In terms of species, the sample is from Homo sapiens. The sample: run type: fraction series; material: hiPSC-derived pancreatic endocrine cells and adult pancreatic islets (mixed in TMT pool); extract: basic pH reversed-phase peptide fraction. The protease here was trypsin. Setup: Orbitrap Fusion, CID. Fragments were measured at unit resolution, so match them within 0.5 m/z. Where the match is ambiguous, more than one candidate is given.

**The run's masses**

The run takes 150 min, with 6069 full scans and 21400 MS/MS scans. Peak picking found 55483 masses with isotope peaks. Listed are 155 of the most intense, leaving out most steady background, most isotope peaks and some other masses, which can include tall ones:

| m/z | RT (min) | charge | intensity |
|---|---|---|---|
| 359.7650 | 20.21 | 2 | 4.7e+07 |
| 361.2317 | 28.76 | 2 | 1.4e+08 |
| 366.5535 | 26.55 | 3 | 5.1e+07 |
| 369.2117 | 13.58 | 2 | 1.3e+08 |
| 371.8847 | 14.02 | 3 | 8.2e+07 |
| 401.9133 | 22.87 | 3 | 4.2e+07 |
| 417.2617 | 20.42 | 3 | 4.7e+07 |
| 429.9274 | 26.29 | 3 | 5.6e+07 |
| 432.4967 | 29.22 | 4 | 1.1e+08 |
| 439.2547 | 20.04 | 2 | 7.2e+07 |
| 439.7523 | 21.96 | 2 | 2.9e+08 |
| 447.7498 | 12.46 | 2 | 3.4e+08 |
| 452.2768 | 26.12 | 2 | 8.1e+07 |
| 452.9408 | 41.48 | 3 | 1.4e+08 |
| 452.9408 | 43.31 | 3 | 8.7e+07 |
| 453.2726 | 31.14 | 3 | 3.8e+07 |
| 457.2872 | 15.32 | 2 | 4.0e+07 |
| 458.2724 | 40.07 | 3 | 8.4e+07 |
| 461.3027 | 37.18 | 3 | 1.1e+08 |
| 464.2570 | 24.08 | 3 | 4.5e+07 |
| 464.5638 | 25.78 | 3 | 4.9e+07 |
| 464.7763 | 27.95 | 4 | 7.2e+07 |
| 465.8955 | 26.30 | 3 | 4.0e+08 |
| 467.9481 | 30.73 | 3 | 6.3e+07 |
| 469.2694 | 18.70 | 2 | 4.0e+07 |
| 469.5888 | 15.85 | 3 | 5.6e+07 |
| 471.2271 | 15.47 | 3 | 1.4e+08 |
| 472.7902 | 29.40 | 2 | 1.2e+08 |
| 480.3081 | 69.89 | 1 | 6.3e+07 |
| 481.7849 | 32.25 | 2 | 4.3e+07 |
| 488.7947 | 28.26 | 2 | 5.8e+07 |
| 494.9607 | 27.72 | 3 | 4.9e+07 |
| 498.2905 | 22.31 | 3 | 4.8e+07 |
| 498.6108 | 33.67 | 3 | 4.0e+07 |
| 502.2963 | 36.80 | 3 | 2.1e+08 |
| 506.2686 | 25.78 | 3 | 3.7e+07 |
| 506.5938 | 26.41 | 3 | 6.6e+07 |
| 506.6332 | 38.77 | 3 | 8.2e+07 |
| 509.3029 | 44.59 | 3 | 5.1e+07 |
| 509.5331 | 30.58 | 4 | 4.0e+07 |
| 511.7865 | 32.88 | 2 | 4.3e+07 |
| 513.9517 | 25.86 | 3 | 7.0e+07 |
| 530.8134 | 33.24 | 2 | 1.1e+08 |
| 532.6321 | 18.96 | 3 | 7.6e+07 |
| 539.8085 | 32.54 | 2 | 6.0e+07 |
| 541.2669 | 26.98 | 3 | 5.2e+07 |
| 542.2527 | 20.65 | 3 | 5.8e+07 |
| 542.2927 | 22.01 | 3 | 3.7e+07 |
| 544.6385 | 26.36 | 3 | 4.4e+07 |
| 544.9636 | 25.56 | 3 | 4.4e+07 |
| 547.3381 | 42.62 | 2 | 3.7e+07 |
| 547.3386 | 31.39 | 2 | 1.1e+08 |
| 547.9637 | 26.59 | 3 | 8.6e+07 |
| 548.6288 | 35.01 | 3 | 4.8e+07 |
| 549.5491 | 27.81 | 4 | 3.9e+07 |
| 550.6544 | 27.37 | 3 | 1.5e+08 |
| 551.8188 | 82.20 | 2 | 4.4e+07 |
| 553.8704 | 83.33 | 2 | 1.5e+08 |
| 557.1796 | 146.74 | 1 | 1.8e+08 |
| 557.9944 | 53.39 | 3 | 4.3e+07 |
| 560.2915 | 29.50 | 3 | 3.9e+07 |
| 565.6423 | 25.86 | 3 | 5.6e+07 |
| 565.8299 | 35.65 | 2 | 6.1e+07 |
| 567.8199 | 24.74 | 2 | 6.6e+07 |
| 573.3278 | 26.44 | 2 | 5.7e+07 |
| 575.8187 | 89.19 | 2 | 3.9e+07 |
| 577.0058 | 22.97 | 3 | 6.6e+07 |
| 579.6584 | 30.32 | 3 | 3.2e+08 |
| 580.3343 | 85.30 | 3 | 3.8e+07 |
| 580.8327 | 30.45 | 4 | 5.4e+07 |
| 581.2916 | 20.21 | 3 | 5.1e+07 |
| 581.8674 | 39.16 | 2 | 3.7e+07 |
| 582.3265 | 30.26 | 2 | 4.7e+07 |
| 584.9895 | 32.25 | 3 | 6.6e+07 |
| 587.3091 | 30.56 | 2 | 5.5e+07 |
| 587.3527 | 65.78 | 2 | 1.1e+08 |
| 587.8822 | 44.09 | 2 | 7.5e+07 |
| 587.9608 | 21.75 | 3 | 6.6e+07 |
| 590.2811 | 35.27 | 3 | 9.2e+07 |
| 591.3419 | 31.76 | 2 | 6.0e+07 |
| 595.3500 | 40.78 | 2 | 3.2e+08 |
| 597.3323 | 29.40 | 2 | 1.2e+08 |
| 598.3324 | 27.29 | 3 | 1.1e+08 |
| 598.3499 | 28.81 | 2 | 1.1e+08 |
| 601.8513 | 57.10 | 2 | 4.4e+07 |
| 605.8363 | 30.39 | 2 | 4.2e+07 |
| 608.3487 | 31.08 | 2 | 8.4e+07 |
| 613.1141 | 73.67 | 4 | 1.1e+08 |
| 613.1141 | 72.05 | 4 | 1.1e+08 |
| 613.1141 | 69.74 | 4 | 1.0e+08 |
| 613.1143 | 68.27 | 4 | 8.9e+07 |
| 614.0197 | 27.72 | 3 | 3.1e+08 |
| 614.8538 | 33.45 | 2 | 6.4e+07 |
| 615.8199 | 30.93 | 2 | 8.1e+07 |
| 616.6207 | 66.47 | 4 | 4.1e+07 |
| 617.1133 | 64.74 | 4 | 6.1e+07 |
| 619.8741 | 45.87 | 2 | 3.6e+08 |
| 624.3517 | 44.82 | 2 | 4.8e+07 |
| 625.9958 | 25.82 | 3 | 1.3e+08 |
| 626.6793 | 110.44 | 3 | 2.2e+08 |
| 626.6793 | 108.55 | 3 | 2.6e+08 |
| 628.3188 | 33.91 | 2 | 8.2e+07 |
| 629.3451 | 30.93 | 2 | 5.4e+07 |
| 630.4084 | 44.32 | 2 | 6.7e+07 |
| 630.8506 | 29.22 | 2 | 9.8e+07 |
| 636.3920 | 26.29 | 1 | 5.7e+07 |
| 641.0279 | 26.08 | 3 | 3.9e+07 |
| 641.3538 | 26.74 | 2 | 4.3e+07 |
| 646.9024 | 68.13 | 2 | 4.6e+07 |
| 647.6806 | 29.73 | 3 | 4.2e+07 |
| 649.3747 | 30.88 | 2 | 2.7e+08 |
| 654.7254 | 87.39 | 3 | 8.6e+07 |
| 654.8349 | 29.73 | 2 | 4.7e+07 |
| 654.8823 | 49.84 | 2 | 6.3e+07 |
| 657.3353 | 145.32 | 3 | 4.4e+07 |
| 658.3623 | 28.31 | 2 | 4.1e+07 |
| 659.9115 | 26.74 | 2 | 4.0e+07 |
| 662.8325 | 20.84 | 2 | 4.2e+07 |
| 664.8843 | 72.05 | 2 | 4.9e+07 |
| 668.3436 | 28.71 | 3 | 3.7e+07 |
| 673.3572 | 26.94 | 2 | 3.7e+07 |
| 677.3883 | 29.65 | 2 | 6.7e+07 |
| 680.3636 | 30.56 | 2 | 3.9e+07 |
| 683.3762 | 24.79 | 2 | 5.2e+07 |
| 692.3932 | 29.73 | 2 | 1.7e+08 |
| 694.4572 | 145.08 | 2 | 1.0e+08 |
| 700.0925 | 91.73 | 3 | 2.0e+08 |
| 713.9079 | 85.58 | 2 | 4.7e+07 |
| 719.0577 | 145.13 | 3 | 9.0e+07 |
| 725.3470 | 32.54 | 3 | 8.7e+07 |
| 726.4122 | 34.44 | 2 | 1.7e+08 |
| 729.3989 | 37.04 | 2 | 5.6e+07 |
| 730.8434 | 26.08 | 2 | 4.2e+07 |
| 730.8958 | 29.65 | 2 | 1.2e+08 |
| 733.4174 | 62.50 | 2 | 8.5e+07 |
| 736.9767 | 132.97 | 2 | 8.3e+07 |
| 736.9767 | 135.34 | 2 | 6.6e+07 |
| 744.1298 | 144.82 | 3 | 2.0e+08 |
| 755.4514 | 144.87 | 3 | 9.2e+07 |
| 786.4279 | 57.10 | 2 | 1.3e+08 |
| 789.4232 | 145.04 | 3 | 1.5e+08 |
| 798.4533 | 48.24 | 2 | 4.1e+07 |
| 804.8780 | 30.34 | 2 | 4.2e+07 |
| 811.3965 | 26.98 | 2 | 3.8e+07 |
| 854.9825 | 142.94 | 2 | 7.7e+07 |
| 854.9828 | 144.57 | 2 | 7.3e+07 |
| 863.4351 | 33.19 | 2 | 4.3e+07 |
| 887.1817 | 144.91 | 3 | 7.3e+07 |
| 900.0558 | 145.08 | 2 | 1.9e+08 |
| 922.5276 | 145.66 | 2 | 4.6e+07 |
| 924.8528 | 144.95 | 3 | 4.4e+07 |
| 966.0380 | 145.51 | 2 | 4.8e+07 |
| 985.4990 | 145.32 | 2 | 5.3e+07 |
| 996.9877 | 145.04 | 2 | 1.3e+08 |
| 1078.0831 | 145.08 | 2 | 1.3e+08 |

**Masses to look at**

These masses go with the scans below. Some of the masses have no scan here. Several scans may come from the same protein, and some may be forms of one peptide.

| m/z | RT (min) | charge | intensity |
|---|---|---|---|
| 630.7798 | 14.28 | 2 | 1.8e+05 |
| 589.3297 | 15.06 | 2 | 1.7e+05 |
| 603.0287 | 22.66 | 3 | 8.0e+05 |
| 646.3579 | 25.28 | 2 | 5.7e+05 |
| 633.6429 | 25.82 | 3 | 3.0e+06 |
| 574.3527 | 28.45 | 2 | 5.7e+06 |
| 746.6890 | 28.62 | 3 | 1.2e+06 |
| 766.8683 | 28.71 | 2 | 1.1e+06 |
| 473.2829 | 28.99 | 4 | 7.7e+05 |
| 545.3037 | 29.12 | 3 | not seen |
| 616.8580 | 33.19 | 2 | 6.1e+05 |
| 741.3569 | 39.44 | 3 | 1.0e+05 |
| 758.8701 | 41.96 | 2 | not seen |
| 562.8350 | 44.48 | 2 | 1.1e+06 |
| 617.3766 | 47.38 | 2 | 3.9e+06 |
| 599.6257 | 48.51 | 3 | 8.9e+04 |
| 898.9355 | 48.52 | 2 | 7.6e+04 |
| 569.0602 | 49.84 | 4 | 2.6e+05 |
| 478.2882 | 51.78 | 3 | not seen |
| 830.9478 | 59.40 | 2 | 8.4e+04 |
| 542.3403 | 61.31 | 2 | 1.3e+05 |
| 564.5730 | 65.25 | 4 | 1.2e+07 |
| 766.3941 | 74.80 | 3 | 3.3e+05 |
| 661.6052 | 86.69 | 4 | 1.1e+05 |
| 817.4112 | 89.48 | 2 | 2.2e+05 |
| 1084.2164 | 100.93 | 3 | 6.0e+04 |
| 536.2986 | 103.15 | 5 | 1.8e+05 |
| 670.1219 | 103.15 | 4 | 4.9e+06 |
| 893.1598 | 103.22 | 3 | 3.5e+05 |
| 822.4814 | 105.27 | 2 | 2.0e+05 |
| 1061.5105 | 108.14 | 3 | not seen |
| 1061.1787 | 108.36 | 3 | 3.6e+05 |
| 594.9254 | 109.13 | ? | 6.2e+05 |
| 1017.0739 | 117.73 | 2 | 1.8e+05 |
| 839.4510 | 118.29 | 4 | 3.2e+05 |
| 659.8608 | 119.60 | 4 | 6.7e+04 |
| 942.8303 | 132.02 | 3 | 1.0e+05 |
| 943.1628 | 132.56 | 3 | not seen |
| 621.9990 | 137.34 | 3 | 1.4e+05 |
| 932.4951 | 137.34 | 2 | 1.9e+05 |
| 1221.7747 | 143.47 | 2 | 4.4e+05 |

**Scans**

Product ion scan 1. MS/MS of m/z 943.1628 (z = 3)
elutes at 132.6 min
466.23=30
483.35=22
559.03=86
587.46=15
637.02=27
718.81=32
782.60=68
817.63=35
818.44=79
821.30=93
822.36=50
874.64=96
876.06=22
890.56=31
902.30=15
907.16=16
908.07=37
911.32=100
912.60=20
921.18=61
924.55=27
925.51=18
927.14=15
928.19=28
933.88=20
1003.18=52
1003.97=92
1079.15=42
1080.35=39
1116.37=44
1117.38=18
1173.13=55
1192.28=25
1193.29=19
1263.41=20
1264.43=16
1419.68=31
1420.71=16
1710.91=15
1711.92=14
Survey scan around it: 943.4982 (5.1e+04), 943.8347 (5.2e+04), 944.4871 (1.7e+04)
Candidate sequences:
* [TMT6plex]-RVPAN[Deamidated]YADGVYQALEEPQLPNPR (confidence 85%)
* other (confidence 15%)
Protein: Dual oxidase 2 (DUOX2, Q9NRD8)
Peak annotations:
- b6++, 466.23
- y4, 483.35
- b8++, 559.03
- b9++, 587.46
- b10++, 637.02
- b11++, 718.81
- b12++, 782.60
- b13++, 818.44
- y7, 821.30
- y7 isotope, 822.36
- b14++, 874.64
- b16++, 1003.97
- y9, 1079.15
- b18++, 1116.37
- b19++, 1173.13
- y10, 1192.28
- y10 isotope, 1193.29
- y11, 1263.41
- y11 isotope, 1264.43
- y15, 1710.91
- y15 isotope, 1711.92

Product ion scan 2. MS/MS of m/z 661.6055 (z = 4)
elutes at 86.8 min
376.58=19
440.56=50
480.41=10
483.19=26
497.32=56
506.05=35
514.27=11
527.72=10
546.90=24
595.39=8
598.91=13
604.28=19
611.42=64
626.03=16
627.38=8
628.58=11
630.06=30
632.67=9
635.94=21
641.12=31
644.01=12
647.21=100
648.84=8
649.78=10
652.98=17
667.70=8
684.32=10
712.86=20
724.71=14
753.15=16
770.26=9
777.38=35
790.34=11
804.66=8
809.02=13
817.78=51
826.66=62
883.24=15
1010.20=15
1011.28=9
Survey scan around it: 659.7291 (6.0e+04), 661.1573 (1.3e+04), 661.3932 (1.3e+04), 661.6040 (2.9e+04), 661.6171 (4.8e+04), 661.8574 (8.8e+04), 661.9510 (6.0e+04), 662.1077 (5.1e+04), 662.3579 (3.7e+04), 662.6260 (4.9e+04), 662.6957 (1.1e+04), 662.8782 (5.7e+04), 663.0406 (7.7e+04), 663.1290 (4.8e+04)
Candidate sequences:
* [TMT6plex]-IHVGDQIVEINGEPTQGITHTR (confidence 99%)
Protein: Membrane-associated guanylate kinase, WW and PDZ domain-containing protein 3 (MAGI3, Q5TCQ9)
Peak annotations:
- b6++, 440.56
- b2, 480.41
- y9++, 506.05
- y4, 514.27
- y11++, 598.91
- y5, 627.38
- b10++, 667.70
- y6, 684.32
- y13++, 712.86
- b11++, 724.71
- b12++, 753.15
- y14++, 777.38
- b20+++, 790.34
- b13++, 817.78
- y15++, 826.66
- y16++, 883.24

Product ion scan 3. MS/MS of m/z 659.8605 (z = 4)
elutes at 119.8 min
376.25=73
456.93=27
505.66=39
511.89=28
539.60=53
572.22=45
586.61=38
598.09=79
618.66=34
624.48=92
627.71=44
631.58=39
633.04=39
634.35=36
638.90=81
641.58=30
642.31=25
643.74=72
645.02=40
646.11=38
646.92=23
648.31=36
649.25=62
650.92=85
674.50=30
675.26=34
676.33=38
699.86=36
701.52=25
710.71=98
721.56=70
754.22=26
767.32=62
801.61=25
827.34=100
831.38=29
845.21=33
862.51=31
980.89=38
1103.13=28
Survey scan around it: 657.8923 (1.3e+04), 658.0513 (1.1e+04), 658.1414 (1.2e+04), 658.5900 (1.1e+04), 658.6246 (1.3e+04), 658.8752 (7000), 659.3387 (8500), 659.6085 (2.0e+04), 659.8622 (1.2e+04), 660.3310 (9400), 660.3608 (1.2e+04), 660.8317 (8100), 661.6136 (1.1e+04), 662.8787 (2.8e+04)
Candidate sequences:
* [TMT6plex]-NVESGEEELASK[TMT6plex]LDHYK[TMT6plex] as its M+1 isotope (confidence 99%)
Protein: Serine/threonine-protein phosphatase PGAM5, mitochondrial (PGAM5, Q96HS1)
Peak annotations:
- y1, 376.25
- y9+++, 511.89
- b3, 572.22
- b4-NH3, 642.31
- y3, 676.33
- b15+++, 699.86
- y8-H2O++, 701.52
- y8++, 710.71
- b16+++, 754.22
- y9++, 767.32
- y10++, 831.38
- b6, 845.21
- b14++, 980.89

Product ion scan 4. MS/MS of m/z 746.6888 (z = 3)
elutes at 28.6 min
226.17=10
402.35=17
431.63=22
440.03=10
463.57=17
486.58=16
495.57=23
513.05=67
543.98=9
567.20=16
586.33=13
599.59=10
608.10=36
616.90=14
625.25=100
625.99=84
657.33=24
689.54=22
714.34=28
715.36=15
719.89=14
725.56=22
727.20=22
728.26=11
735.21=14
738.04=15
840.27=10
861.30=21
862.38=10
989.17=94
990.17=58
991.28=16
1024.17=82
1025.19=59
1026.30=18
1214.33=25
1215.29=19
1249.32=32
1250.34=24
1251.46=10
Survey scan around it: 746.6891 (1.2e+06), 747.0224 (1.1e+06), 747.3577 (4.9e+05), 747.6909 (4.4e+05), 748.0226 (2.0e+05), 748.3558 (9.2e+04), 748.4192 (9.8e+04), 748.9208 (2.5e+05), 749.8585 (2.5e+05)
Candidate sequences:
* [TMT6plex]-TAPSAGM[Oxidation]QPQPSLC[Carbamidomethyl]SSAM[Oxidation]R (confidence 99%)
Protein: Calcium/calmodulin-dependent protein kinase type II subunit gamma (CAMK2G, Q13555)
Peak annotations:
- b2, 402.35
- y9++, 513.05
- b9++, 543.98
- y5, 567.20
- b4, 586.33
- b10++, 608.10
- y11++, 625.25
- b5, 657.33
- y12++, 689.54
- b6, 714.34
- b6 isotope, 715.36
- y6, 727.20
- y6 isotope, 728.26
- y7, 840.27
- b7, 861.30
- b7 isotope, 862.38
- b8, 989.17
- b8 isotope, 990.17
- y9, 1024.17
- y9 isotope, 1025.19
- b10, 1214.33
- b10 isotope, 1215.29
- y11, 1249.32
- y11 isotope, 1250.34

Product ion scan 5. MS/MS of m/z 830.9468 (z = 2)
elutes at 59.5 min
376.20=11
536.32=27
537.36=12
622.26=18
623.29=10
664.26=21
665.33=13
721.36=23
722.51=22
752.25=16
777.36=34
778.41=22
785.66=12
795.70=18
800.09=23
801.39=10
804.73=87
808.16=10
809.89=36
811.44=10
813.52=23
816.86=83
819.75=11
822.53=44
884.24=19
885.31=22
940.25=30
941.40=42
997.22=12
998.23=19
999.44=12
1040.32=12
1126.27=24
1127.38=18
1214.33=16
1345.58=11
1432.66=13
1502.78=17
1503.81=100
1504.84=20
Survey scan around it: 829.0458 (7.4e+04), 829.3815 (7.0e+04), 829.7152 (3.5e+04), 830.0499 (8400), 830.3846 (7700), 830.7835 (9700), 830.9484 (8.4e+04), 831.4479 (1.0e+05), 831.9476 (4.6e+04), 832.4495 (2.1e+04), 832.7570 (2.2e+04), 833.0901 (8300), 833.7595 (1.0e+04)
Candidate sequences:
* [TMT6plex]-SMSSVYLQC[Carbamidomethyl]K[TMT6plex] (confidence 99%)
Protein: CUB and zona pellucida-like domain-containing protein 1 (CUZD1, Q86UP6)
Peak annotations:
- y1, 376.20
- y2, 536.32
- y2 isotope, 537.36
- b4, 622.26
- y3, 664.26
- b5, 721.36
- y4, 777.36
- y4 isotope, 778.41
- b6, 884.24
- y5, 940.25
- b7, 997.22

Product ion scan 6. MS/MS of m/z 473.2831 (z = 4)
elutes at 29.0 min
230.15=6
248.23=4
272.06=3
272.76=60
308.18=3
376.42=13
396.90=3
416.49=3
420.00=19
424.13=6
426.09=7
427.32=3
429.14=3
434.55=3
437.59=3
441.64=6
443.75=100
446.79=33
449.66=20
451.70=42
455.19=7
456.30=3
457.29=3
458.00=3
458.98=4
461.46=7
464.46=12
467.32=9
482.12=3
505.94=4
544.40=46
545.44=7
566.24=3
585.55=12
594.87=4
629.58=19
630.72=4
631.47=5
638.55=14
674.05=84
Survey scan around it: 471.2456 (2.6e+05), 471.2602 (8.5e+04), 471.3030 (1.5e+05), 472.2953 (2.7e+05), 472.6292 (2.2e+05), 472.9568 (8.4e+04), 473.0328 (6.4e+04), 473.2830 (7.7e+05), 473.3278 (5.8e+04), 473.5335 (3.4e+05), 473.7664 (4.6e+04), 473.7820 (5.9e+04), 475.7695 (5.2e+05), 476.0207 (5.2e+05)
Candidate sequences: no peptide assigned

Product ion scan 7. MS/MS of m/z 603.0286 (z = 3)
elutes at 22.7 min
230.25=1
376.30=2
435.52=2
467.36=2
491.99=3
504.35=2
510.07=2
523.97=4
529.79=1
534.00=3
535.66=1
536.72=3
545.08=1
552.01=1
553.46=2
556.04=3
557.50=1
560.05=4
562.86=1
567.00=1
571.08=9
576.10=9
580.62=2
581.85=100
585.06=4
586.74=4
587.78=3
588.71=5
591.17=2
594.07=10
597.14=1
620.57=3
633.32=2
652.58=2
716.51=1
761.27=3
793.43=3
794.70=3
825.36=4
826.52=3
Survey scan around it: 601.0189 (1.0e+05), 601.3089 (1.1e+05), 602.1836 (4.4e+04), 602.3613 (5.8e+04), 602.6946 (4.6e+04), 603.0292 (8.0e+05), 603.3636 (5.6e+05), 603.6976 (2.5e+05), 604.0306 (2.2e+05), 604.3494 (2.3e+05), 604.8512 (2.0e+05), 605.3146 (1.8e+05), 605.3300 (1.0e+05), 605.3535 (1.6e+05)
Candidate sequences:
* [TMT6plex]-K[TMT6plex]AM[Oxidation]QIQEQK[TMT6plex] (confidence 90%)
Protein: Structural maintenance of chromosomes protein 4 (SMC4, Q9NTJ3)
Peak annotations:
- y1, 376.30
- y2, 504.35
- b5++, 523.97
- y3, 633.32
- b7++, 652.58

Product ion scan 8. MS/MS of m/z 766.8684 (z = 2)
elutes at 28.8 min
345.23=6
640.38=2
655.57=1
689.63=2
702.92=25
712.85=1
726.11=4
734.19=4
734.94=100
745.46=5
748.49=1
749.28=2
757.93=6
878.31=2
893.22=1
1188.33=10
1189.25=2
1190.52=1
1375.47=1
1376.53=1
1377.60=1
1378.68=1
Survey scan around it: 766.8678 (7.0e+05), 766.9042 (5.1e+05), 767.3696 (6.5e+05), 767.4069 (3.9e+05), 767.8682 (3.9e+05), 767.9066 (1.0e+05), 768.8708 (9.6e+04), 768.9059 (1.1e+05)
Candidate sequences:
* [TMT6plex]-INYEESM[Oxidation]M[Oxidation]VR (confidence 90%)
Protein: Neuroguidin (NGDN, Q8NEJ9)
Peak annotations:
- p-H2O++, 757.93

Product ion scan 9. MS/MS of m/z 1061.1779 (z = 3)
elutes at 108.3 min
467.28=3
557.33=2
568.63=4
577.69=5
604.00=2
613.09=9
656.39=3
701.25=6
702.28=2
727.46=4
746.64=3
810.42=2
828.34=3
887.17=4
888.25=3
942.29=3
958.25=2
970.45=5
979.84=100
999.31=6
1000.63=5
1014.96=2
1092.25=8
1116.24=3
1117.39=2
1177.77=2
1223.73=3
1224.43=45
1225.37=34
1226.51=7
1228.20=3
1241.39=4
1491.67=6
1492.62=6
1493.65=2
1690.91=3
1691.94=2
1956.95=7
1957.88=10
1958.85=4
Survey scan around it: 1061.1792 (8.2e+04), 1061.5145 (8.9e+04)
Candidate sequences:
* [TMT6plex]-QAQVATGGGPGAPPGSQPDYSAAWAEYYR (confidence 99%)
Protein: Far upstream element-binding protein 2 (KHSRP, Q92945)
Peak annotations:
- b3, 557.33
- y4-NH3 or b12++, 613.09
- b4, 656.39
- y5, 701.25
- y5 isotope, 702.28
- b5, 727.46
- b6, 828.34
- y6, 887.17
- y6 isotope, 888.25
- b8, 942.29
- y7, 958.25
- y17-H2O++, 970.45
- y17++, 979.84
- b9, 999.31
- y20++, 1092.25
- y23++, 1177.77
- b12, 1224.43
- b12 isotope, 1225.37
- y24++, 1228.20
- y12, 1491.67
- y12 isotope, 1492.62
- b17, 1690.91
- b17 isotope, 1691.94
- y17, 1957.88
- y17 isotope, 1958.85

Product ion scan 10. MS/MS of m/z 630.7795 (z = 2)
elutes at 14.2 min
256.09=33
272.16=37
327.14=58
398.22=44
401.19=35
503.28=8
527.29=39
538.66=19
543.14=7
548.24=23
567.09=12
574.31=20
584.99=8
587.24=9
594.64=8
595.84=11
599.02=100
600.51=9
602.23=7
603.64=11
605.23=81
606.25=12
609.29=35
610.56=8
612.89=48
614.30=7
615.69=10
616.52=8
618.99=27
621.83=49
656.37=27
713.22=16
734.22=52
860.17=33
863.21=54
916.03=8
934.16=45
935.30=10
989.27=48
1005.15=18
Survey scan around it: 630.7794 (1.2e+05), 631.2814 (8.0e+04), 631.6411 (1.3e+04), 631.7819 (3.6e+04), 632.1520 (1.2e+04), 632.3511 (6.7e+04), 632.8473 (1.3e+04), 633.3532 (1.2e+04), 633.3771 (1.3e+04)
Candidate sequences:
* [Acetyl]-AAAAAEEGM[Oxidation]EPR (confidence 99%)
Protein: Chloride channel protein 2 (CLCN2, P51788)
Peak annotations:
- b3, 256.09
- y2, 272.16
- b4, 327.14
- b5, 398.22
- y3, 401.19
- y9++, 503.28
- b6, 527.29
- y10++, 538.66
- y4, 548.24
- y11++, 574.31
- y5-H2O, 587.24
- y5, 605.23
- y5 isotope, 606.25
- p-H2O++, 621.83
- b7, 656.37
- b8, 713.22
- y6, 734.22
- b9, 860.17
- y7, 863.21
- y8, 934.16
- y8 isotope, 935.30
- b10, 989.27
- y9, 1005.15

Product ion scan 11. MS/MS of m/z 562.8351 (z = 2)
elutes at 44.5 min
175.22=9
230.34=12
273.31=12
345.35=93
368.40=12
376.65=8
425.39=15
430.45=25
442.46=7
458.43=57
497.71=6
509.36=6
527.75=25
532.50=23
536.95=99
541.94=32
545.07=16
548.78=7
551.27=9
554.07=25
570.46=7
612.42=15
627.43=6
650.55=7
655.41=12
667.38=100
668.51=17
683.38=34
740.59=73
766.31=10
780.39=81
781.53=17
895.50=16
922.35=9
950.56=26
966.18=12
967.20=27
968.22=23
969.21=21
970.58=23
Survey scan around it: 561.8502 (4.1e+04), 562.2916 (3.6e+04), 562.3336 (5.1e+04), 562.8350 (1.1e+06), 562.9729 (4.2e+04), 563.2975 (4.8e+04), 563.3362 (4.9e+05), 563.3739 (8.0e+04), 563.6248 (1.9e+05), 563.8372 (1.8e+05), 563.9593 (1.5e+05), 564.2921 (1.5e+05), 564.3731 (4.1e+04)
Candidate sequences:
* [TMT6plex]-DLPGAGPLR (confidence 99%)
Protein: ATP-binding cassette sub-family B member 6 (ABCB6, Q9NP58)
Peak annotations:
- y1, 175.22
- b1, 345.35
- y3-NH3, 368.40
- a2, 430.45
- y4, 442.46
- b2, 458.43
- p-H2O++, 554.07
- y6, 570.46
- b4, 612.42
- y7-NH3, 650.55
- a5, 655.41
- y7, 667.38
- y7 isotope, 668.51
- b5, 683.38
- b6, 740.59
- y8, 780.39
- y8 isotope, 781.53
- b8, 950.56

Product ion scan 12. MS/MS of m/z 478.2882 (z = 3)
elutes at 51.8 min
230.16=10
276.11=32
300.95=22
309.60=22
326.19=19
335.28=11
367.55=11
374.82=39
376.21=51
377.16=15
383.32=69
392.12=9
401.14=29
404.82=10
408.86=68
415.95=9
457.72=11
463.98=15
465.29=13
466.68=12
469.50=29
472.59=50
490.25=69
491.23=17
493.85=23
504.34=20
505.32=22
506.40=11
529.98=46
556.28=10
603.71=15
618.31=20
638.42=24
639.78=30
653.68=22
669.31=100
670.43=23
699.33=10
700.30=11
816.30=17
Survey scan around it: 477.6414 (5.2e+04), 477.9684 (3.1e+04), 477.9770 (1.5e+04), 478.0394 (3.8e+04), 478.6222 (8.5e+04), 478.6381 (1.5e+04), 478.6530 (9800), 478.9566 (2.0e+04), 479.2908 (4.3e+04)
Candidate sequences: none found

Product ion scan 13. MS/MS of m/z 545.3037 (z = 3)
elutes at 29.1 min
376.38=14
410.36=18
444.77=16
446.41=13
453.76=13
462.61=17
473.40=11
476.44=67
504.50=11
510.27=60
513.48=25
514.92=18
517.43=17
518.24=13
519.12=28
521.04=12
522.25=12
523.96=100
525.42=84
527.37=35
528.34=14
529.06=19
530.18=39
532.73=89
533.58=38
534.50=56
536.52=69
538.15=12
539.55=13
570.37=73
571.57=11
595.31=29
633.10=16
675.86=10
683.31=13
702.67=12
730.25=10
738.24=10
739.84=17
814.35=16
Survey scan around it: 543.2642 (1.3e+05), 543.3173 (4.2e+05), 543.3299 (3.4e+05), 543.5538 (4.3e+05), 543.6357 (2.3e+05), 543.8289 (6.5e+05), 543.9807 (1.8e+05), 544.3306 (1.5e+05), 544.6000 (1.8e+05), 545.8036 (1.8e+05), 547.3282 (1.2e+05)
Candidate sequences:
* [TMT6plex]-NQGATIHLPPSNR (confidence 98%)
Protein: Cytoplasmic FMR1-interacting protein 1 (CYFIP1, Q7L576)
Peak annotations:
- y4, 473.40
- b7++, 476.44
- b8-H2O++, 523.96
- b8++, 532.73
- p-H2O+++, 539.55
- y5, 570.37
- y6 or b5-H2O, 683.31
- b6, 814.35

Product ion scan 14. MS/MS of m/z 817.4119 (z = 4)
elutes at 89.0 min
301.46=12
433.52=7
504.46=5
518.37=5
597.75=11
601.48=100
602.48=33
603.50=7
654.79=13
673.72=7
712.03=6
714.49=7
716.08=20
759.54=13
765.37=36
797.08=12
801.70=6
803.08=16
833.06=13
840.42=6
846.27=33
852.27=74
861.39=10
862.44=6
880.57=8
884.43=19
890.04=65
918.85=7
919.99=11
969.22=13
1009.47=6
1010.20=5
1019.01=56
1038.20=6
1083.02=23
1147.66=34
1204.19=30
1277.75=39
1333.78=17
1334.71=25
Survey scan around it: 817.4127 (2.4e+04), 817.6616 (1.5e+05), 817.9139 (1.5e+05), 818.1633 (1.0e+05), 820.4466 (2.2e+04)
Candidate sequences:
* [TMT6plex]-GGPPGQFHDNAN[Deamidated]GGQNGTVQEIM[Oxidation]IPAGK[TMT6plex] (confidence 45%)
* [TMT6plex]-GGPPGQFHDN[Deamidated]ANGGQNGTVQEIM[Oxidation]IPAGK[TMT6plex] (confidence 30%)
* [TMT6plex]-GGPPGQ[Deamidated]FHDNANGGQNGTVQEIM[Oxidation]IPAGK[TMT6plex] (confidence 5%)
* other (confidence 20%)
Protein: Far upstream element-binding protein 2 (KHSRP, Q92945)
Peak annotations for the leading candidate:
- y4++, 301.46
- y2, 433.52
- y4, 601.48
- y4 isotope, 602.48
- b11++, 654.79
- b12++, 712.03
- y5, 714.49
- b15++, 833.06
- y6, 861.39
- y6 isotope, 862.44
- b16++, 890.04
- b17++, 918.85
- b18++, 969.22
- b19-H2O++, 1009.47
- b24++, 1333.78

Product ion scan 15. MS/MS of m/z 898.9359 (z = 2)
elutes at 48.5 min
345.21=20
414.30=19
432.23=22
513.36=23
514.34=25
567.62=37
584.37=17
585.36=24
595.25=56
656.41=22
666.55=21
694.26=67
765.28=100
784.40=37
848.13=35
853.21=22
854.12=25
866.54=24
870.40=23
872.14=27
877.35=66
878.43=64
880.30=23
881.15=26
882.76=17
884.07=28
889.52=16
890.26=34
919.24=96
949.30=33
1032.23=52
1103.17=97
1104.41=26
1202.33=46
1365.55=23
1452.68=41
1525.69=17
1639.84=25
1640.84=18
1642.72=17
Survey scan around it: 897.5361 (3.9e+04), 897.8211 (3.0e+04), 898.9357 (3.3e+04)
Candidate sequences:
* [TMT6plex]-DSYVAIANAC[Carbamidomethyl]C[Carbamidomethyl]APR (confidence 99%)
Protein: Vesicular inhibitory amino acid transporter (SLC32A1, Q9H598)
Peak annotations:
- b1, 345.21
- b2-H2O, 414.30
- b2, 432.23
- b3, 595.25
- b4, 694.26
- b5, 765.28
- y7, 848.13
- p-H2O++, 890.26
- y8, 919.24
- b7, 949.30
- y9, 1032.23
- y10, 1103.17
- y11, 1202.33
- y12, 1365.55
- y13, 1452.68
- b12, 1525.69

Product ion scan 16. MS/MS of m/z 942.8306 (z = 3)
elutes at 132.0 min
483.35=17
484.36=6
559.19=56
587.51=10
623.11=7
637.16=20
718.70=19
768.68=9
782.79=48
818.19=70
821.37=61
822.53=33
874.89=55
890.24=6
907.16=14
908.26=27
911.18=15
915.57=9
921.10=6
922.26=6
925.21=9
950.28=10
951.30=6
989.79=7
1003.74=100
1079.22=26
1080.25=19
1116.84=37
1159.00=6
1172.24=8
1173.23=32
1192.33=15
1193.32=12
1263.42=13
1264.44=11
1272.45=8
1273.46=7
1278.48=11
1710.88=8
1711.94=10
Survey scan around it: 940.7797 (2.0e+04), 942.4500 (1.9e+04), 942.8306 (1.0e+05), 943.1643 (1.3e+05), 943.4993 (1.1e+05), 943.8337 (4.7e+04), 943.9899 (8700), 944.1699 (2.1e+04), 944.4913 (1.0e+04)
Relative to scan 1, the neutral mass is about 1.00 Da lighter. Recurring here: that scan's b14++, b16++, y4, y7, y9, y10, y11 and y15.
Candidate sequences:
* [TMT6plex]-RVPANYADGVYQALEEPQLPNPR (confidence 99%)
Protein: Dual oxidase 2 (DUOX2, Q9NRD8)
Peak annotations:
- y4, 483.35
- y4 isotope, 484.36
- b8++, 559.19
- b9++, 587.51
- y11-H2O++, 623.11
- b10++, 637.16
- b11++, 718.70
- y13-H2O++, 768.68
- b12++, 782.79
- b13++, 818.19
- y7, 821.37
- y7 isotope, 822.53
- b14++, 874.89
- y8, 950.28
- y8 isotope, 951.30
- b16++, 1003.74
- y9, 1079.22
- y9 isotope, 1080.25
- b19++, 1172.24
- b9, 1173.23
- y10, 1192.33
- y10 isotope, 1193.32
- y11, 1263.42
- y11 isotope, 1264.44
- b10, 1272.45
- b10 isotope, 1273.46
- b21++, 1278.48
- y15, 1710.88
- y15 isotope, 1711.94

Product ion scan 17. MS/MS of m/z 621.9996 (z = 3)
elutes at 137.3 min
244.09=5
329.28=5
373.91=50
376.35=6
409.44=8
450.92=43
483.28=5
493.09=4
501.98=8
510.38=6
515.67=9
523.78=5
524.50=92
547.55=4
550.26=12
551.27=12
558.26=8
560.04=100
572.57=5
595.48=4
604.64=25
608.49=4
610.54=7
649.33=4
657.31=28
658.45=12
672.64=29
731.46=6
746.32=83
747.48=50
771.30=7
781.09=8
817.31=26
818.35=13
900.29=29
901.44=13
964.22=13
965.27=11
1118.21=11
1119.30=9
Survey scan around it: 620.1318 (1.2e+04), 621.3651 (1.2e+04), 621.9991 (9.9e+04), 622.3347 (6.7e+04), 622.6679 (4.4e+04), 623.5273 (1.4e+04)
Candidate sequences:
* [TMT6plex]-VNDVNEFAPVFVER (confidence 99%)
Protein: Calsyntenin-3 (CLSTN3, Q9BQT9)
Peak annotations:
- y6++, 373.91
- y7++, 409.44
- b6++, 450.92
- b7-H2O++ or b7-NH3++, 515.67
- b7++, 524.50
- y9++, 547.55
- y4, 550.26
- b3, 558.26
- b8++, 560.04
- y10++, 604.64
- b9++, 608.49
- y5, 649.33
- b4, 657.31
- b4 isotope, 658.45
- b11++, 731.46
- y6, 746.32
- y6 isotope, 747.48
- b5, 771.30
- b12++, 781.09
- y7, 817.31
- y7 isotope, 818.35
- b6, 900.29
- b6 isotope, 901.44
- y8, 964.22
- b8, 1118.21

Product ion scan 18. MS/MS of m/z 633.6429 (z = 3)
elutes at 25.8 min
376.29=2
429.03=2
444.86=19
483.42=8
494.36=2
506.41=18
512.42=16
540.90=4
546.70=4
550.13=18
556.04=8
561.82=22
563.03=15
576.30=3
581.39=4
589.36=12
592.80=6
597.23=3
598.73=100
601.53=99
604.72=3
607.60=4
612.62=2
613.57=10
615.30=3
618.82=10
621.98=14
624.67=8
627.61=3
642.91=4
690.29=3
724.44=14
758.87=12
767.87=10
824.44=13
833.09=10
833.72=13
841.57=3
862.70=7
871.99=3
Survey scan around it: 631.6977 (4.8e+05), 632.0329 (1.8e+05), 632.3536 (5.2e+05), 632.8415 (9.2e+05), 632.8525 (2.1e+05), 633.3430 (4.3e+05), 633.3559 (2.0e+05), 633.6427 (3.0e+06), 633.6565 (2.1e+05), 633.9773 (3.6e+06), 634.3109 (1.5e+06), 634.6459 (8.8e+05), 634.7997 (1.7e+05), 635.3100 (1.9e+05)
Candidate sequences:
* [TMT6plex]-GK[TMT6plex]EDVHC[Carbamidomethyl]YSMQS (confidence 99%)
Protein: Insulin-like growth factor-binding protein 3 (IGFBP3, P17936)
Peak annotations:
- b4++, 444.86
- b5++, 494.36
- y8++, 506.41
- b9+++, 512.42
- y5-H2O, 597.23
- b11+++, 598.73
- y5, 615.30
- b7++, 642.91
- b8++, 724.44
- b9-H2O++, 758.87
- b9++, 767.87
- b10-H2O++, 824.44
- b10++, 833.72

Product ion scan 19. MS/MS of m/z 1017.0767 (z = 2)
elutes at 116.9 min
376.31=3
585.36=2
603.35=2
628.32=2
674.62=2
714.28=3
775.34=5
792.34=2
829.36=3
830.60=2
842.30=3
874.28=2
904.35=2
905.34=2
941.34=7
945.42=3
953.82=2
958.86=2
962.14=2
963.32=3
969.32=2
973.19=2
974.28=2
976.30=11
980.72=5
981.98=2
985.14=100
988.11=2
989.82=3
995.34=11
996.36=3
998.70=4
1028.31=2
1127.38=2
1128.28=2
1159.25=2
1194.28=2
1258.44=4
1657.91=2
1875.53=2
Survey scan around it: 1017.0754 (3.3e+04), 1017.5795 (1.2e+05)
Candidate sequences:
* [TMT6plex]-NLQEQVM[Oxidation]AVTAQVK[TMT6plex] (confidence 90%)
Protein: Neuroguidin (NGDN, Q8NEJ9)
Peak annotations:
- y1, 376.31
- y3, 603.35
- b4, 714.28
- y5, 775.34
- b5, 842.30
- y6, 874.28
- b6, 941.34
- y7, 945.42
- b9, 1258.44

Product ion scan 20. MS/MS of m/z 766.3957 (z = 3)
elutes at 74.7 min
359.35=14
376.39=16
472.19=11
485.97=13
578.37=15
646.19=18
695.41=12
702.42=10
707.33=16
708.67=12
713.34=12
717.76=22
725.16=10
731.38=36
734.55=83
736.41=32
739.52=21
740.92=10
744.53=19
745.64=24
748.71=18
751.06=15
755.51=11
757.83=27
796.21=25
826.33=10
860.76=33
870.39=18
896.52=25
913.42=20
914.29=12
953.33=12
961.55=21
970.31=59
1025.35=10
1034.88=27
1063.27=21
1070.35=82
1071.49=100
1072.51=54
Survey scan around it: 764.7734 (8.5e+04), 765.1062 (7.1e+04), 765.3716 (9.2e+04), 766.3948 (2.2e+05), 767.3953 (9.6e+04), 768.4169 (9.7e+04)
Candidate sequences:
* [TMT6plex]-EISSPARPC[Carbamidomethyl]SFEEAMK[TMT6plex] (confidence 99%)
Protein: Nuclear factor of activated T-cells 5 (NFAT5, O94916)
Peak annotations:
- b2, 472.19
- b7++, 485.97
- y3, 578.37
- b4, 646.19
- y4, 707.33
- b11++, 731.38
- b6-H2O or b12++, 796.21
- y12++, 826.33
- b13++, 860.76
- y14++, 913.42
- b15++, 961.55
- b7 or y15++, 970.31
- y7, 1070.35

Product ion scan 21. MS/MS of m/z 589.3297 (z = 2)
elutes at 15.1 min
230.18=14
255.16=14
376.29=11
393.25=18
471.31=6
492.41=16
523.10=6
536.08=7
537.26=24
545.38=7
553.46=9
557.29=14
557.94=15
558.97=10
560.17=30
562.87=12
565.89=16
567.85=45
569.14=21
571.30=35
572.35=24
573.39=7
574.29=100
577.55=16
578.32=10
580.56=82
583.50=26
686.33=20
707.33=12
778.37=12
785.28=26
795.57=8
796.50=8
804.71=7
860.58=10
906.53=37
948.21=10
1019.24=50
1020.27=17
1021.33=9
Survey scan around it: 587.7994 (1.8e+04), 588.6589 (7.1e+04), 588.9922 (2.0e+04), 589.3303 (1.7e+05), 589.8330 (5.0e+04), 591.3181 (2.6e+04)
Candidate sequences:
* [TMT6plex]-YVSQAQPR (confidence 99%)
Protein: Urocortin-3 (UCN3, Q969E3)
Peak annotations:
- y2-NH3, 255.16
- b1, 393.25
- y4, 471.31
- b2, 492.41
- p-H2O++, 580.56
- y6, 686.33
- b4, 707.33
- b5, 778.37
- y7, 785.28
- b6, 906.53

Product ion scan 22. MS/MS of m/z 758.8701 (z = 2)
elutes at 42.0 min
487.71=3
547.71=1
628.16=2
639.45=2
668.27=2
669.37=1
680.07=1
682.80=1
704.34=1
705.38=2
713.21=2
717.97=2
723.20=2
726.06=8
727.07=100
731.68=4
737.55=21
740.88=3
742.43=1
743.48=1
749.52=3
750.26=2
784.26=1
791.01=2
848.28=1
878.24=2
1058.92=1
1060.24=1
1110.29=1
Candidate sequences:
* [TMT6plex]-INYEESMM[Oxidation]VR (confidence 45%)
* [TMT6plex]-INYEESM[Oxidation]MVR (confidence 45%)
Protein: Neuroguidin (NGDN, Q8NEJ9)
Peak annotations for the leading candidate:
- b4, 749.52

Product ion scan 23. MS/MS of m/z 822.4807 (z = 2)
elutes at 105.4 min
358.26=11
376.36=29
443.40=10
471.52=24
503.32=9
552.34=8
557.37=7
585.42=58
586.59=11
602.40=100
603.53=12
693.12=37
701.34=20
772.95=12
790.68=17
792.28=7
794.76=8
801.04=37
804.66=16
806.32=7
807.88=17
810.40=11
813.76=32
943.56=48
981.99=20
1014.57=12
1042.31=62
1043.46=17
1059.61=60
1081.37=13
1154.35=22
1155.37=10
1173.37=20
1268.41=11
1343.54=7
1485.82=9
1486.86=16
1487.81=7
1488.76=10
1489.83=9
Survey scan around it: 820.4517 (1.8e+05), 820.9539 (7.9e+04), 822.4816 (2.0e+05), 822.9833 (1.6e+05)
Candidate sequences:
* [TMT6plex]-AGINPFNVPEK[TMT6plex] (confidence 99%)
Protein: Proto-oncogene c-Rel (REL, Q04864)
Peak annotations:
- b2, 358.26
- y1, 376.36
- a3, 443.40
- b3, 471.52
- a4, 557.37
- b4, 585.42
- b4 isotope, 586.59
- y3, 602.40
- y3 isotope, 603.53
- y4, 701.34
- p-H2O++, 813.76
- b7, 943.56
- a8, 1014.57
- y7, 1059.61
- y10, 1343.54

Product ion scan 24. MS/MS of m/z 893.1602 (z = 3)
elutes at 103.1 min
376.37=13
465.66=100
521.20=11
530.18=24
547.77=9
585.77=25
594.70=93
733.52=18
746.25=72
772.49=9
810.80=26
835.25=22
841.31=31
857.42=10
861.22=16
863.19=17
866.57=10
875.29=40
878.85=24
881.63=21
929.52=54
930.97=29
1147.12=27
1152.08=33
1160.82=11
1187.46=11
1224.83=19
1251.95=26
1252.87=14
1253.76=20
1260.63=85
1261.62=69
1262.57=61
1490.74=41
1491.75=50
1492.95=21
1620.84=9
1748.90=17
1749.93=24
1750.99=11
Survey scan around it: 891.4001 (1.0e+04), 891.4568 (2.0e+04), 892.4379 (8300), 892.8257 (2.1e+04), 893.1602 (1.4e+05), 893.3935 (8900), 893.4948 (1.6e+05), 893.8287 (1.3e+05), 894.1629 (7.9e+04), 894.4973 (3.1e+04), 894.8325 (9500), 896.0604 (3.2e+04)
Candidate sequences:
* [TMT6plex]-RGFC[Carbamidomethyl]FITYTDEEPVK[TMT6plex]K[TMT6plex] (confidence 90%)
Protein: Heterogeneous nuclear ribonucleoprotein D-like (HNRNPDL, O14979)
Peak annotations:
- y1, 376.37
- y4++, 465.66
- y5++, 530.18
- y11+++ or y6++, 594.70
- y2, 733.52
- b10++, 746.25
- b11++, 810.80
- b12++, 875.29
- y4, 929.52
- b15++, 1152.08
- y6, 1187.46
- b10, 1490.74
- b12, 1748.90

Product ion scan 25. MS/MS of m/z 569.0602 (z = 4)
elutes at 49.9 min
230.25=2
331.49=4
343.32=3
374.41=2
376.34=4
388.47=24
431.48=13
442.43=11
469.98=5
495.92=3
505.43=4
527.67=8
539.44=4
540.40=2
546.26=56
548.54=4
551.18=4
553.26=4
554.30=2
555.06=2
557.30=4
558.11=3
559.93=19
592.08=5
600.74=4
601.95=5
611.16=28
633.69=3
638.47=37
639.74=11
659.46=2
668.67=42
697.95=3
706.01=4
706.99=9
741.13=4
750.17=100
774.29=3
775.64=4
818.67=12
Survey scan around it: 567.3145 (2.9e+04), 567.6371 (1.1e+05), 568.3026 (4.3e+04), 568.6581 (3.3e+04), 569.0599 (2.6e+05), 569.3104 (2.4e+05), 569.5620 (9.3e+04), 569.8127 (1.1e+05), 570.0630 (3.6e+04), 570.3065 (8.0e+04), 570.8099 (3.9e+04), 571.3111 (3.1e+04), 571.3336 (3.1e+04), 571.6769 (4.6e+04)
Candidate sequences:
* [TMT6plex]-LVPVHYDETEAEREK[TMT6plex] (confidence 99%)
Protein: Neuroguidin (NGDN, Q8NEJ9)
Peak annotations:
- b1, 343.32
- y1, 376.34
- b5++, 388.47
- y5++, 431.48
- b2, 442.43
- y2, 505.43
- b7++, 527.67
- b3, 539.44
- y7++ or y11+++, 546.26
- b8++, 592.08
- y8++, 611.16
- b4, 638.47
- y9++, 668.67
- b10++, 706.99
- y10++, 750.17
- b5, 775.64
- y11++, 818.67

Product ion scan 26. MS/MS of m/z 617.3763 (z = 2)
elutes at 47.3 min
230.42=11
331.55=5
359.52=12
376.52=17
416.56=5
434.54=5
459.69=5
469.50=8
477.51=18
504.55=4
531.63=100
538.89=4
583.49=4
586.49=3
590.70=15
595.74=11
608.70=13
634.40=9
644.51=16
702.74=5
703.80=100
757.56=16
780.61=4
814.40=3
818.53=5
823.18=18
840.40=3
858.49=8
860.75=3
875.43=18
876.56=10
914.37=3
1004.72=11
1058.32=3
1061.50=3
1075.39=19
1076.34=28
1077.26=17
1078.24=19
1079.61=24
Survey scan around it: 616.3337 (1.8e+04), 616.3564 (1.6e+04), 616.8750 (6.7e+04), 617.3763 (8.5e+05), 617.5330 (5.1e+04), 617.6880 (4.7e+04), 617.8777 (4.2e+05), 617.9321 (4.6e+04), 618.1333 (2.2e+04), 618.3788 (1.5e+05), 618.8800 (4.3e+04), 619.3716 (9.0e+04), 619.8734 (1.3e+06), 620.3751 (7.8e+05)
Candidate sequences:
* [TMT6plex]-EGDLLTK[TMT6plex] (confidence 99%)
Protein: Cytoplasmic FMR1-interacting protein 1 (CYFIP1, Q7L576) (or a close relative)
Peak annotations:
- a1, 331.55
- b1, 359.52
- y1, 376.52
- b2, 416.56
- y2-H2O, 459.69
- y2, 477.51
- b3, 531.63
- y3, 590.70
- p-H2O++, 608.70
- b4, 644.51
- y4, 703.80
- b5, 757.56
- b6, 858.49

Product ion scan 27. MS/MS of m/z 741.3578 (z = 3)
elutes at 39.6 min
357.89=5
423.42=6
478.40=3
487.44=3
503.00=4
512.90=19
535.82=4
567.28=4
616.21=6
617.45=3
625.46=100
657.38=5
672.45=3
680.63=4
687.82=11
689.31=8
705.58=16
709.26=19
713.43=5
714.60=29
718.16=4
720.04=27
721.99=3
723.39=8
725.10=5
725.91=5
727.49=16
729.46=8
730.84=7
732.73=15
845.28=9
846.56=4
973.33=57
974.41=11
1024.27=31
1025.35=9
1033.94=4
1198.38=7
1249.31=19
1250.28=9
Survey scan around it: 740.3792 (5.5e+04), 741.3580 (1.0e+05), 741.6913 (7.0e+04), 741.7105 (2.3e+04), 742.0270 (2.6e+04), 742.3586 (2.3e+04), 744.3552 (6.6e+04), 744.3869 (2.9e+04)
Relative to scan 4, this peptide measures about 15.99 Da lighter. Shared peaks include scan 4's b5, y5, y9++, y11, y11++ and y12++. Shifted by that mass, divided by the ion's charge: scan 4's b7 to 845.28, b8 to 973.33, b9++ to 535.82, b10 to 1198.38.
Candidate sequences:
* [TMT6plex]-TAPSAGMQPQPSLC[Carbamidomethyl]SSAM[Oxidation]R (confidence 90%)
Protein: Calcium/calmodulin-dependent protein kinase type II subunit gamma (CAMK2G, Q13555)
Peak annotations:
- y9++, 512.90
- b9++, 535.82
- y5, 567.28
- y11-H2O++, 616.21
- y11++, 625.46
- b5, 657.38
- y12++, 689.31
- y6-H2O, 709.26
- b7, 845.28
- b8, 973.33
- b8 isotope, 974.41
- y9 or b18++, 1024.27
- b10, 1198.38
- y11, 1249.31
- y11 isotope, 1250.28

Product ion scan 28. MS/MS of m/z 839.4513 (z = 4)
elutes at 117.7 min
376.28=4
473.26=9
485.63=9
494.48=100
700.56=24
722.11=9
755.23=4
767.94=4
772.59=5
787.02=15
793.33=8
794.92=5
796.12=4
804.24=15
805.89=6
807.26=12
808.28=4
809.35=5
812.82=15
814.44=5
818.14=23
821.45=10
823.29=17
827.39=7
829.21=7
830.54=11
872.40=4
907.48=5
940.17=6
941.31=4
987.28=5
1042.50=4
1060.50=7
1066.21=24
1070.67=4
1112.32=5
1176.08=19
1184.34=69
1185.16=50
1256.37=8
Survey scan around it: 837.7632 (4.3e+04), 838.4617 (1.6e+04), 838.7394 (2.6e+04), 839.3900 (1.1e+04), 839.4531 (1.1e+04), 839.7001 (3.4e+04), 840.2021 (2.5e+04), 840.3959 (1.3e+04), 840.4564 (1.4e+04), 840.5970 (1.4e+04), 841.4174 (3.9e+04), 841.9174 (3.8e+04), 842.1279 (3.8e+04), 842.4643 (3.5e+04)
Candidate sequences:
* [TMT6plex]-SYLEAFNSNGNNLQLK[TMT6plex]DPTC[Carbamidomethyl]RPK[TMT6plex] as its M+1 isotope (confidence 50%)
* [TMT6plex]-SYLEAFNSN[Deamidated]GNNLQLK[TMT6plex]DPTC[Carbamidomethyl]RPK[TMT6plex] (confidence 30%)
* other (confidence 20%)
Protein: CUB and zona pellucida-like domain-containing protein 1 (CUZD1, Q86UP6), if the peptide is right
Peak annotations for the leading candidate:
- y1, 376.28
- y2, 473.26
- y6++, 494.48
- y14+++, 700.56
- b4, 722.11
- y9++, 787.02
- b5, 793.33
- b13-H2O++, 818.14
- b13++, 827.39
- y11++, 907.48
- b6, 940.17
- b6 isotope, 941.31
- y6, 987.28
- b17++, 1184.34

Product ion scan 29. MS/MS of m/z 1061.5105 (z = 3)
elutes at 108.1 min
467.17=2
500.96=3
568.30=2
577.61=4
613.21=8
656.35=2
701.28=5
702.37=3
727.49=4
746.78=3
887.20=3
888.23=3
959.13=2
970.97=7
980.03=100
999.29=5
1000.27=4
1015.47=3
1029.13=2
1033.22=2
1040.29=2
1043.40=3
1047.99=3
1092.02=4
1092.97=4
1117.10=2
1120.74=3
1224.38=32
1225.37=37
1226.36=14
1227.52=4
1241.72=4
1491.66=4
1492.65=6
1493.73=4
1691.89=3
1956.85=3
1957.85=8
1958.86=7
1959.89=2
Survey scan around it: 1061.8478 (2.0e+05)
Candidate sequences:
* [TMT6plex]-QAQVATGGGPGAPPGSQPDYSAAWAEYYR as its M+1 isotope (confidence 50%)
* [TMT6plex]-QAQVATGGGPGAPPGSQ[Deamidated]PDYSAAWAEYYR (confidence 25%)
* other (confidence 25%)
Protein: Far upstream element-binding protein 2 (KHSRP, Q92945), if the peptide is right
Peak annotations for the leading candidate:
- y4-NH3, 613.21
- b4, 656.35
- y5, 701.28
- y5 isotope, 702.37
- b5, 727.49
- y6, 887.20
- y19++, 1043.40
- y20++, 1092.02
- y21++, 1120.74
- b12, 1224.38
- y12, 1491.66
- y17, 1957.85
- y17 isotope, 1958.86

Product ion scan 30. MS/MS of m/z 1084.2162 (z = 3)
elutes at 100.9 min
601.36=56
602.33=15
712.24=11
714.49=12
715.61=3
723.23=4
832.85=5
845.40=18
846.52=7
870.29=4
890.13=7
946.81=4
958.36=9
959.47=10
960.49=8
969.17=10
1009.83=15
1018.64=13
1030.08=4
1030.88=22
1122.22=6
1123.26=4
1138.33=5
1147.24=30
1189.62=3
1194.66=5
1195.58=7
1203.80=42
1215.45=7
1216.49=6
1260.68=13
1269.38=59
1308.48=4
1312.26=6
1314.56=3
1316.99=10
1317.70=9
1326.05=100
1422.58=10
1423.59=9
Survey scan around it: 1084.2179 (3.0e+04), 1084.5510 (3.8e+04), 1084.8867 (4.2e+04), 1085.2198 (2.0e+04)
Candidate sequences:
* [TMT6plex]-GGPPGQFHDNAN[Deamidated]GGQNGTVQEIMIPAGK[TMT6plex] (confidence 55%)
* [TMT6plex]-GGPPGQFHDN[Deamidated]ANGGQNGTVQEIMIPAGK[TMT6plex] (confidence 15%)
* [TMT6plex]-GGPPGQFHDNANGGQN[Deamidated]GTVQEIMIPAGK[TMT6plex] (confidence 5%)
* other (confidence 25%)
Protein: Far upstream element-binding protein 2 (KHSRP, Q92945), if the peptide is right
Peak annotations for the leading candidate:
- y4, 601.36
- y4 isotope, 602.33
- b12++, 712.24
- y5, 714.49
- y5 isotope, 715.61
- b6, 723.23
- b15++, 832.85
- y6, 845.40
- y6 isotope, 846.52
- b7, 870.29
- b16++, 890.13
- y7, 958.36
- b18++, 969.17
- b19-NH3++ or b19-H2O++, 1009.83
- b19++, 1018.64
- b21++, 1147.24
- b22-H2O++, 1194.66
- b22++, 1203.80
- y9, 1215.45
- y9 isotope, 1216.49
- b23++, 1269.38
- y10, 1314.56
- b24-NH3++ or b24-H2O++, 1316.99
- b24++, 1326.05
- b12, 1422.58
- b12 isotope, 1423.59

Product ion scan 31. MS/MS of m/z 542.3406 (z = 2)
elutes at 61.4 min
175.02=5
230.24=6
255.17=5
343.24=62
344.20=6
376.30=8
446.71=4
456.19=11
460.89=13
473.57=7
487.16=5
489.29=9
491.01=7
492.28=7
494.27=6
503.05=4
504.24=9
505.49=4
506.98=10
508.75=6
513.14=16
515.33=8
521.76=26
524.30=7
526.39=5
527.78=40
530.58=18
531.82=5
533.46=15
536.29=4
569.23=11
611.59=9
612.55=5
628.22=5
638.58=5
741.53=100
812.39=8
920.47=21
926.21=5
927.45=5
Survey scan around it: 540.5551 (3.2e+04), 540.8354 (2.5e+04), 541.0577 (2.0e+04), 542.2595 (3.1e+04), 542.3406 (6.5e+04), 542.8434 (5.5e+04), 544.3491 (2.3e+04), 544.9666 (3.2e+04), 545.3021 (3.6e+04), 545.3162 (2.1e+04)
Candidate sequences:
* [TMT6plex]-LLLENPR (confidence 50%)
* [TMT6plex]-LLLGDAPR (confidence 15%)
* other (confidence 35%)
Peak annotations for the leading candidate:
- y1, 175.02
- y2-NH3, 255.17
- b1, 343.24
- b2, 456.19
- y4, 515.33
- p-H2O++, 533.46
- b3, 569.23
- y5, 628.22
- y6, 741.53
- b5, 812.39

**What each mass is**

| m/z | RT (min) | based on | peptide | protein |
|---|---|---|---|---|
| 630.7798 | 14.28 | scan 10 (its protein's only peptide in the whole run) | [Acetyl]-AAAAAEEGM[Oxidation]EPR | CLCN2 (rests on one peptide) |
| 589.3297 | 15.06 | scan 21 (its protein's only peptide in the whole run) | [TMT6plex]-YVSQAQPR | UCN3 (rests on one peptide) |
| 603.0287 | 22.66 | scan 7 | [TMT6plex]-K[TMT6plex]AM[Oxidation]QIQEQK[TMT6plex] | SMC4 |
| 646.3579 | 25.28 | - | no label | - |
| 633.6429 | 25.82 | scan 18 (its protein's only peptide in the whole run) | [TMT6plex]-GK[TMT6plex]EDVHC[Carbamidomethyl]YSMQS | IGFBP3 (rests on one peptide) |
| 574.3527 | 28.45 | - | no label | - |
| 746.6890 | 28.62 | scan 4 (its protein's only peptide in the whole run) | [TMT6plex]-TAPSAGM[Oxidation]QPQPSLC[Carbamidomethyl]SSAM[Oxidation]R | CAMK2G (rests on one peptide) |
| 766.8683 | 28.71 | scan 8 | [TMT6plex]-INYEESM[Oxidation]M[Oxidation]VR | NGDN |
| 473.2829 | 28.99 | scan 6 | no label | - |
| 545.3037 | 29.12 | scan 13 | [TMT6plex]-NQGATIHLPPSNR | CYFIP1 |
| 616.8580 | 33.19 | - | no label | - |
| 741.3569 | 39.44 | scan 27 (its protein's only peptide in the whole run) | [TMT6plex]-TAPSAGMQPQPSLC[Carbamidomethyl]SSAM[Oxidation]R | CAMK2G (rests on one peptide) |
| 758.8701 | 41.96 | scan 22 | [TMT6plex]-INYEESMM[Oxidation]VR (site uncertain) | NGDN |
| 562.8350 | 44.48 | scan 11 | [TMT6plex]-DLPGAGPLR | ABCB6 |
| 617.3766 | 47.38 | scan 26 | [TMT6plex]-EGDLLTK[TMT6plex] | CYFIP1 (or a close relative) |
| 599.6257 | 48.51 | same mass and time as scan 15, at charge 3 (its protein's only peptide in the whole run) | [TMT6plex]-DSYVAIANAC[Carbamidomethyl]C[Carbamidomethyl]APR | SLC32A1 (rests on one peptide) |
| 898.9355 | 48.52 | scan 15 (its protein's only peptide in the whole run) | [TMT6plex]-DSYVAIANAC[Carbamidomethyl]C[Carbamidomethyl]APR | SLC32A1 (rests on one peptide) |
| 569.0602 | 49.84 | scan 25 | [TMT6plex]-LVPVHYDETEAEREK[TMT6plex] | NGDN |
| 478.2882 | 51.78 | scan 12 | no label | - |
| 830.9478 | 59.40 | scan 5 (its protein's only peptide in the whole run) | [TMT6plex]-SMSSVYLQC[Carbamidomethyl]K[TMT6plex] | CUZD1 (rests on one peptide) |
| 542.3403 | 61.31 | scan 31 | [TMT6plex]-LLLENPR (uncertain) | - |
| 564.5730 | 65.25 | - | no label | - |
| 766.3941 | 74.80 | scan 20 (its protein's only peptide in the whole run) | [TMT6plex]-EISSPARPC[Carbamidomethyl]SFEEAMK[TMT6plex] | NFAT5 (rests on one peptide) |
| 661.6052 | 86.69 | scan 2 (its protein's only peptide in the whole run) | [TMT6plex]-IHVGDQIVEINGEPTQGITHTR | MAGI3 (rests on one peptide) |
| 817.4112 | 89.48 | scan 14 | [TMT6plex]-GGPPGQFHDNAN[Deamidated]GGQNGTVQEIM[Oxidation]IPAGK[TMT6plex] (site uncertain) | KHSRP |
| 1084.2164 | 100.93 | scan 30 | [TMT6plex]-GGPPGQFHDNAN[Deamidated]GGQNGTVQEIMIPAGK[TMT6plex] (uncertain) | KHSRP, if the peptide is right |
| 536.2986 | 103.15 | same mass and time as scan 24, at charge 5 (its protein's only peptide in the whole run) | [TMT6plex]-RGFC[Carbamidomethyl]FITYTDEEPVK[TMT6plex]K[TMT6plex] | HNRNPDL (rests on one peptide) |
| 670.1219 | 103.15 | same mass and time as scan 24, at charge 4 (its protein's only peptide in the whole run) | [TMT6plex]-RGFC[Carbamidomethyl]FITYTDEEPVK[TMT6plex]K[TMT6plex] | HNRNPDL (rests on one peptide) |
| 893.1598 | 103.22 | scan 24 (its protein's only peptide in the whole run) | [TMT6plex]-RGFC[Carbamidomethyl]FITYTDEEPVK[TMT6plex]K[TMT6plex] | HNRNPDL (rests on one peptide) |
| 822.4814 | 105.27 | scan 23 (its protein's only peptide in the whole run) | [TMT6plex]-AGINPFNVPEK[TMT6plex] | REL (rests on one peptide) |
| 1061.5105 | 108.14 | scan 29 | [TMT6plex]-QAQVATGGGPGAPPGSQPDYSAAWAEYYR as its M+1 isotope (only a guess) | KHSRP, if the peptide is right |
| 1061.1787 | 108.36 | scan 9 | [TMT6plex]-QAQVATGGGPGAPPGSQPDYSAAWAEYYR | KHSRP |
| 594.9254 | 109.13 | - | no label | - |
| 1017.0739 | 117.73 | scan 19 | [TMT6plex]-NLQEQVM[Oxidation]AVTAQVK[TMT6plex] | NGDN |
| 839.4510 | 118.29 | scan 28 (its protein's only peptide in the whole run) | [TMT6plex]-SYLEAFNSNGNNLQLK[TMT6plex]DPTC[Carbamidomethyl]RPK[TMT6plex] as its M+1 isotope (only a guess) | CUZD1, if the peptide is right (rests on one peptide) |
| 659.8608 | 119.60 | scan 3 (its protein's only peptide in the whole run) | [TMT6plex]-NVESGEEELASK[TMT6plex]LDHYK[TMT6plex] as its M+1 isotope | PGAM5 (rests on one peptide) |
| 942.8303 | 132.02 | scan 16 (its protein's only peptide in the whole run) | [TMT6plex]-RVPANYADGVYQALEEPQLPNPR | DUOX2 (rests on one peptide) |
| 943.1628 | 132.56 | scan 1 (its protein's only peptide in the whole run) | [TMT6plex]-RVPAN[Deamidated]YADGVYQALEEPQLPNPR | DUOX2 (rests on one peptide) |
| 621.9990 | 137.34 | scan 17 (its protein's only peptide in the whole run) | [TMT6plex]-VNDVNEFAPVFVER | CLSTN3 (rests on one peptide) |
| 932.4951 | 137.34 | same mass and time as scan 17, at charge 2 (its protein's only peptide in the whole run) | [TMT6plex]-VNDVNEFAPVFVER | CLSTN3 (rests on one peptide) |
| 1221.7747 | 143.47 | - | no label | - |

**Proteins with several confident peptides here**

- Scans 8, 19, 22 and 25: 3 peptides of Neuroguidin (NGDN, Q8NEJ9). These scans cover residues 20-33, 176-190 and 239-248 of its 315 residues.
- Scans 9 and 14: 2 peptides of Far upstream element-binding protein 2 (KHSRP, Q92945). These scans cover residues 217-244 and 655-683 of its 711 residues. Scans 29 and 30 may belong here too.
- Scans 13 and 26: 2 peptides of Cytoplasmic FMR1-interacting protein 1 (CYFIP1, Q7L576). These scans cover residues 733-745 and 1077-1083 of its 1253 residues. 1 of the peptides could also come from a close relative.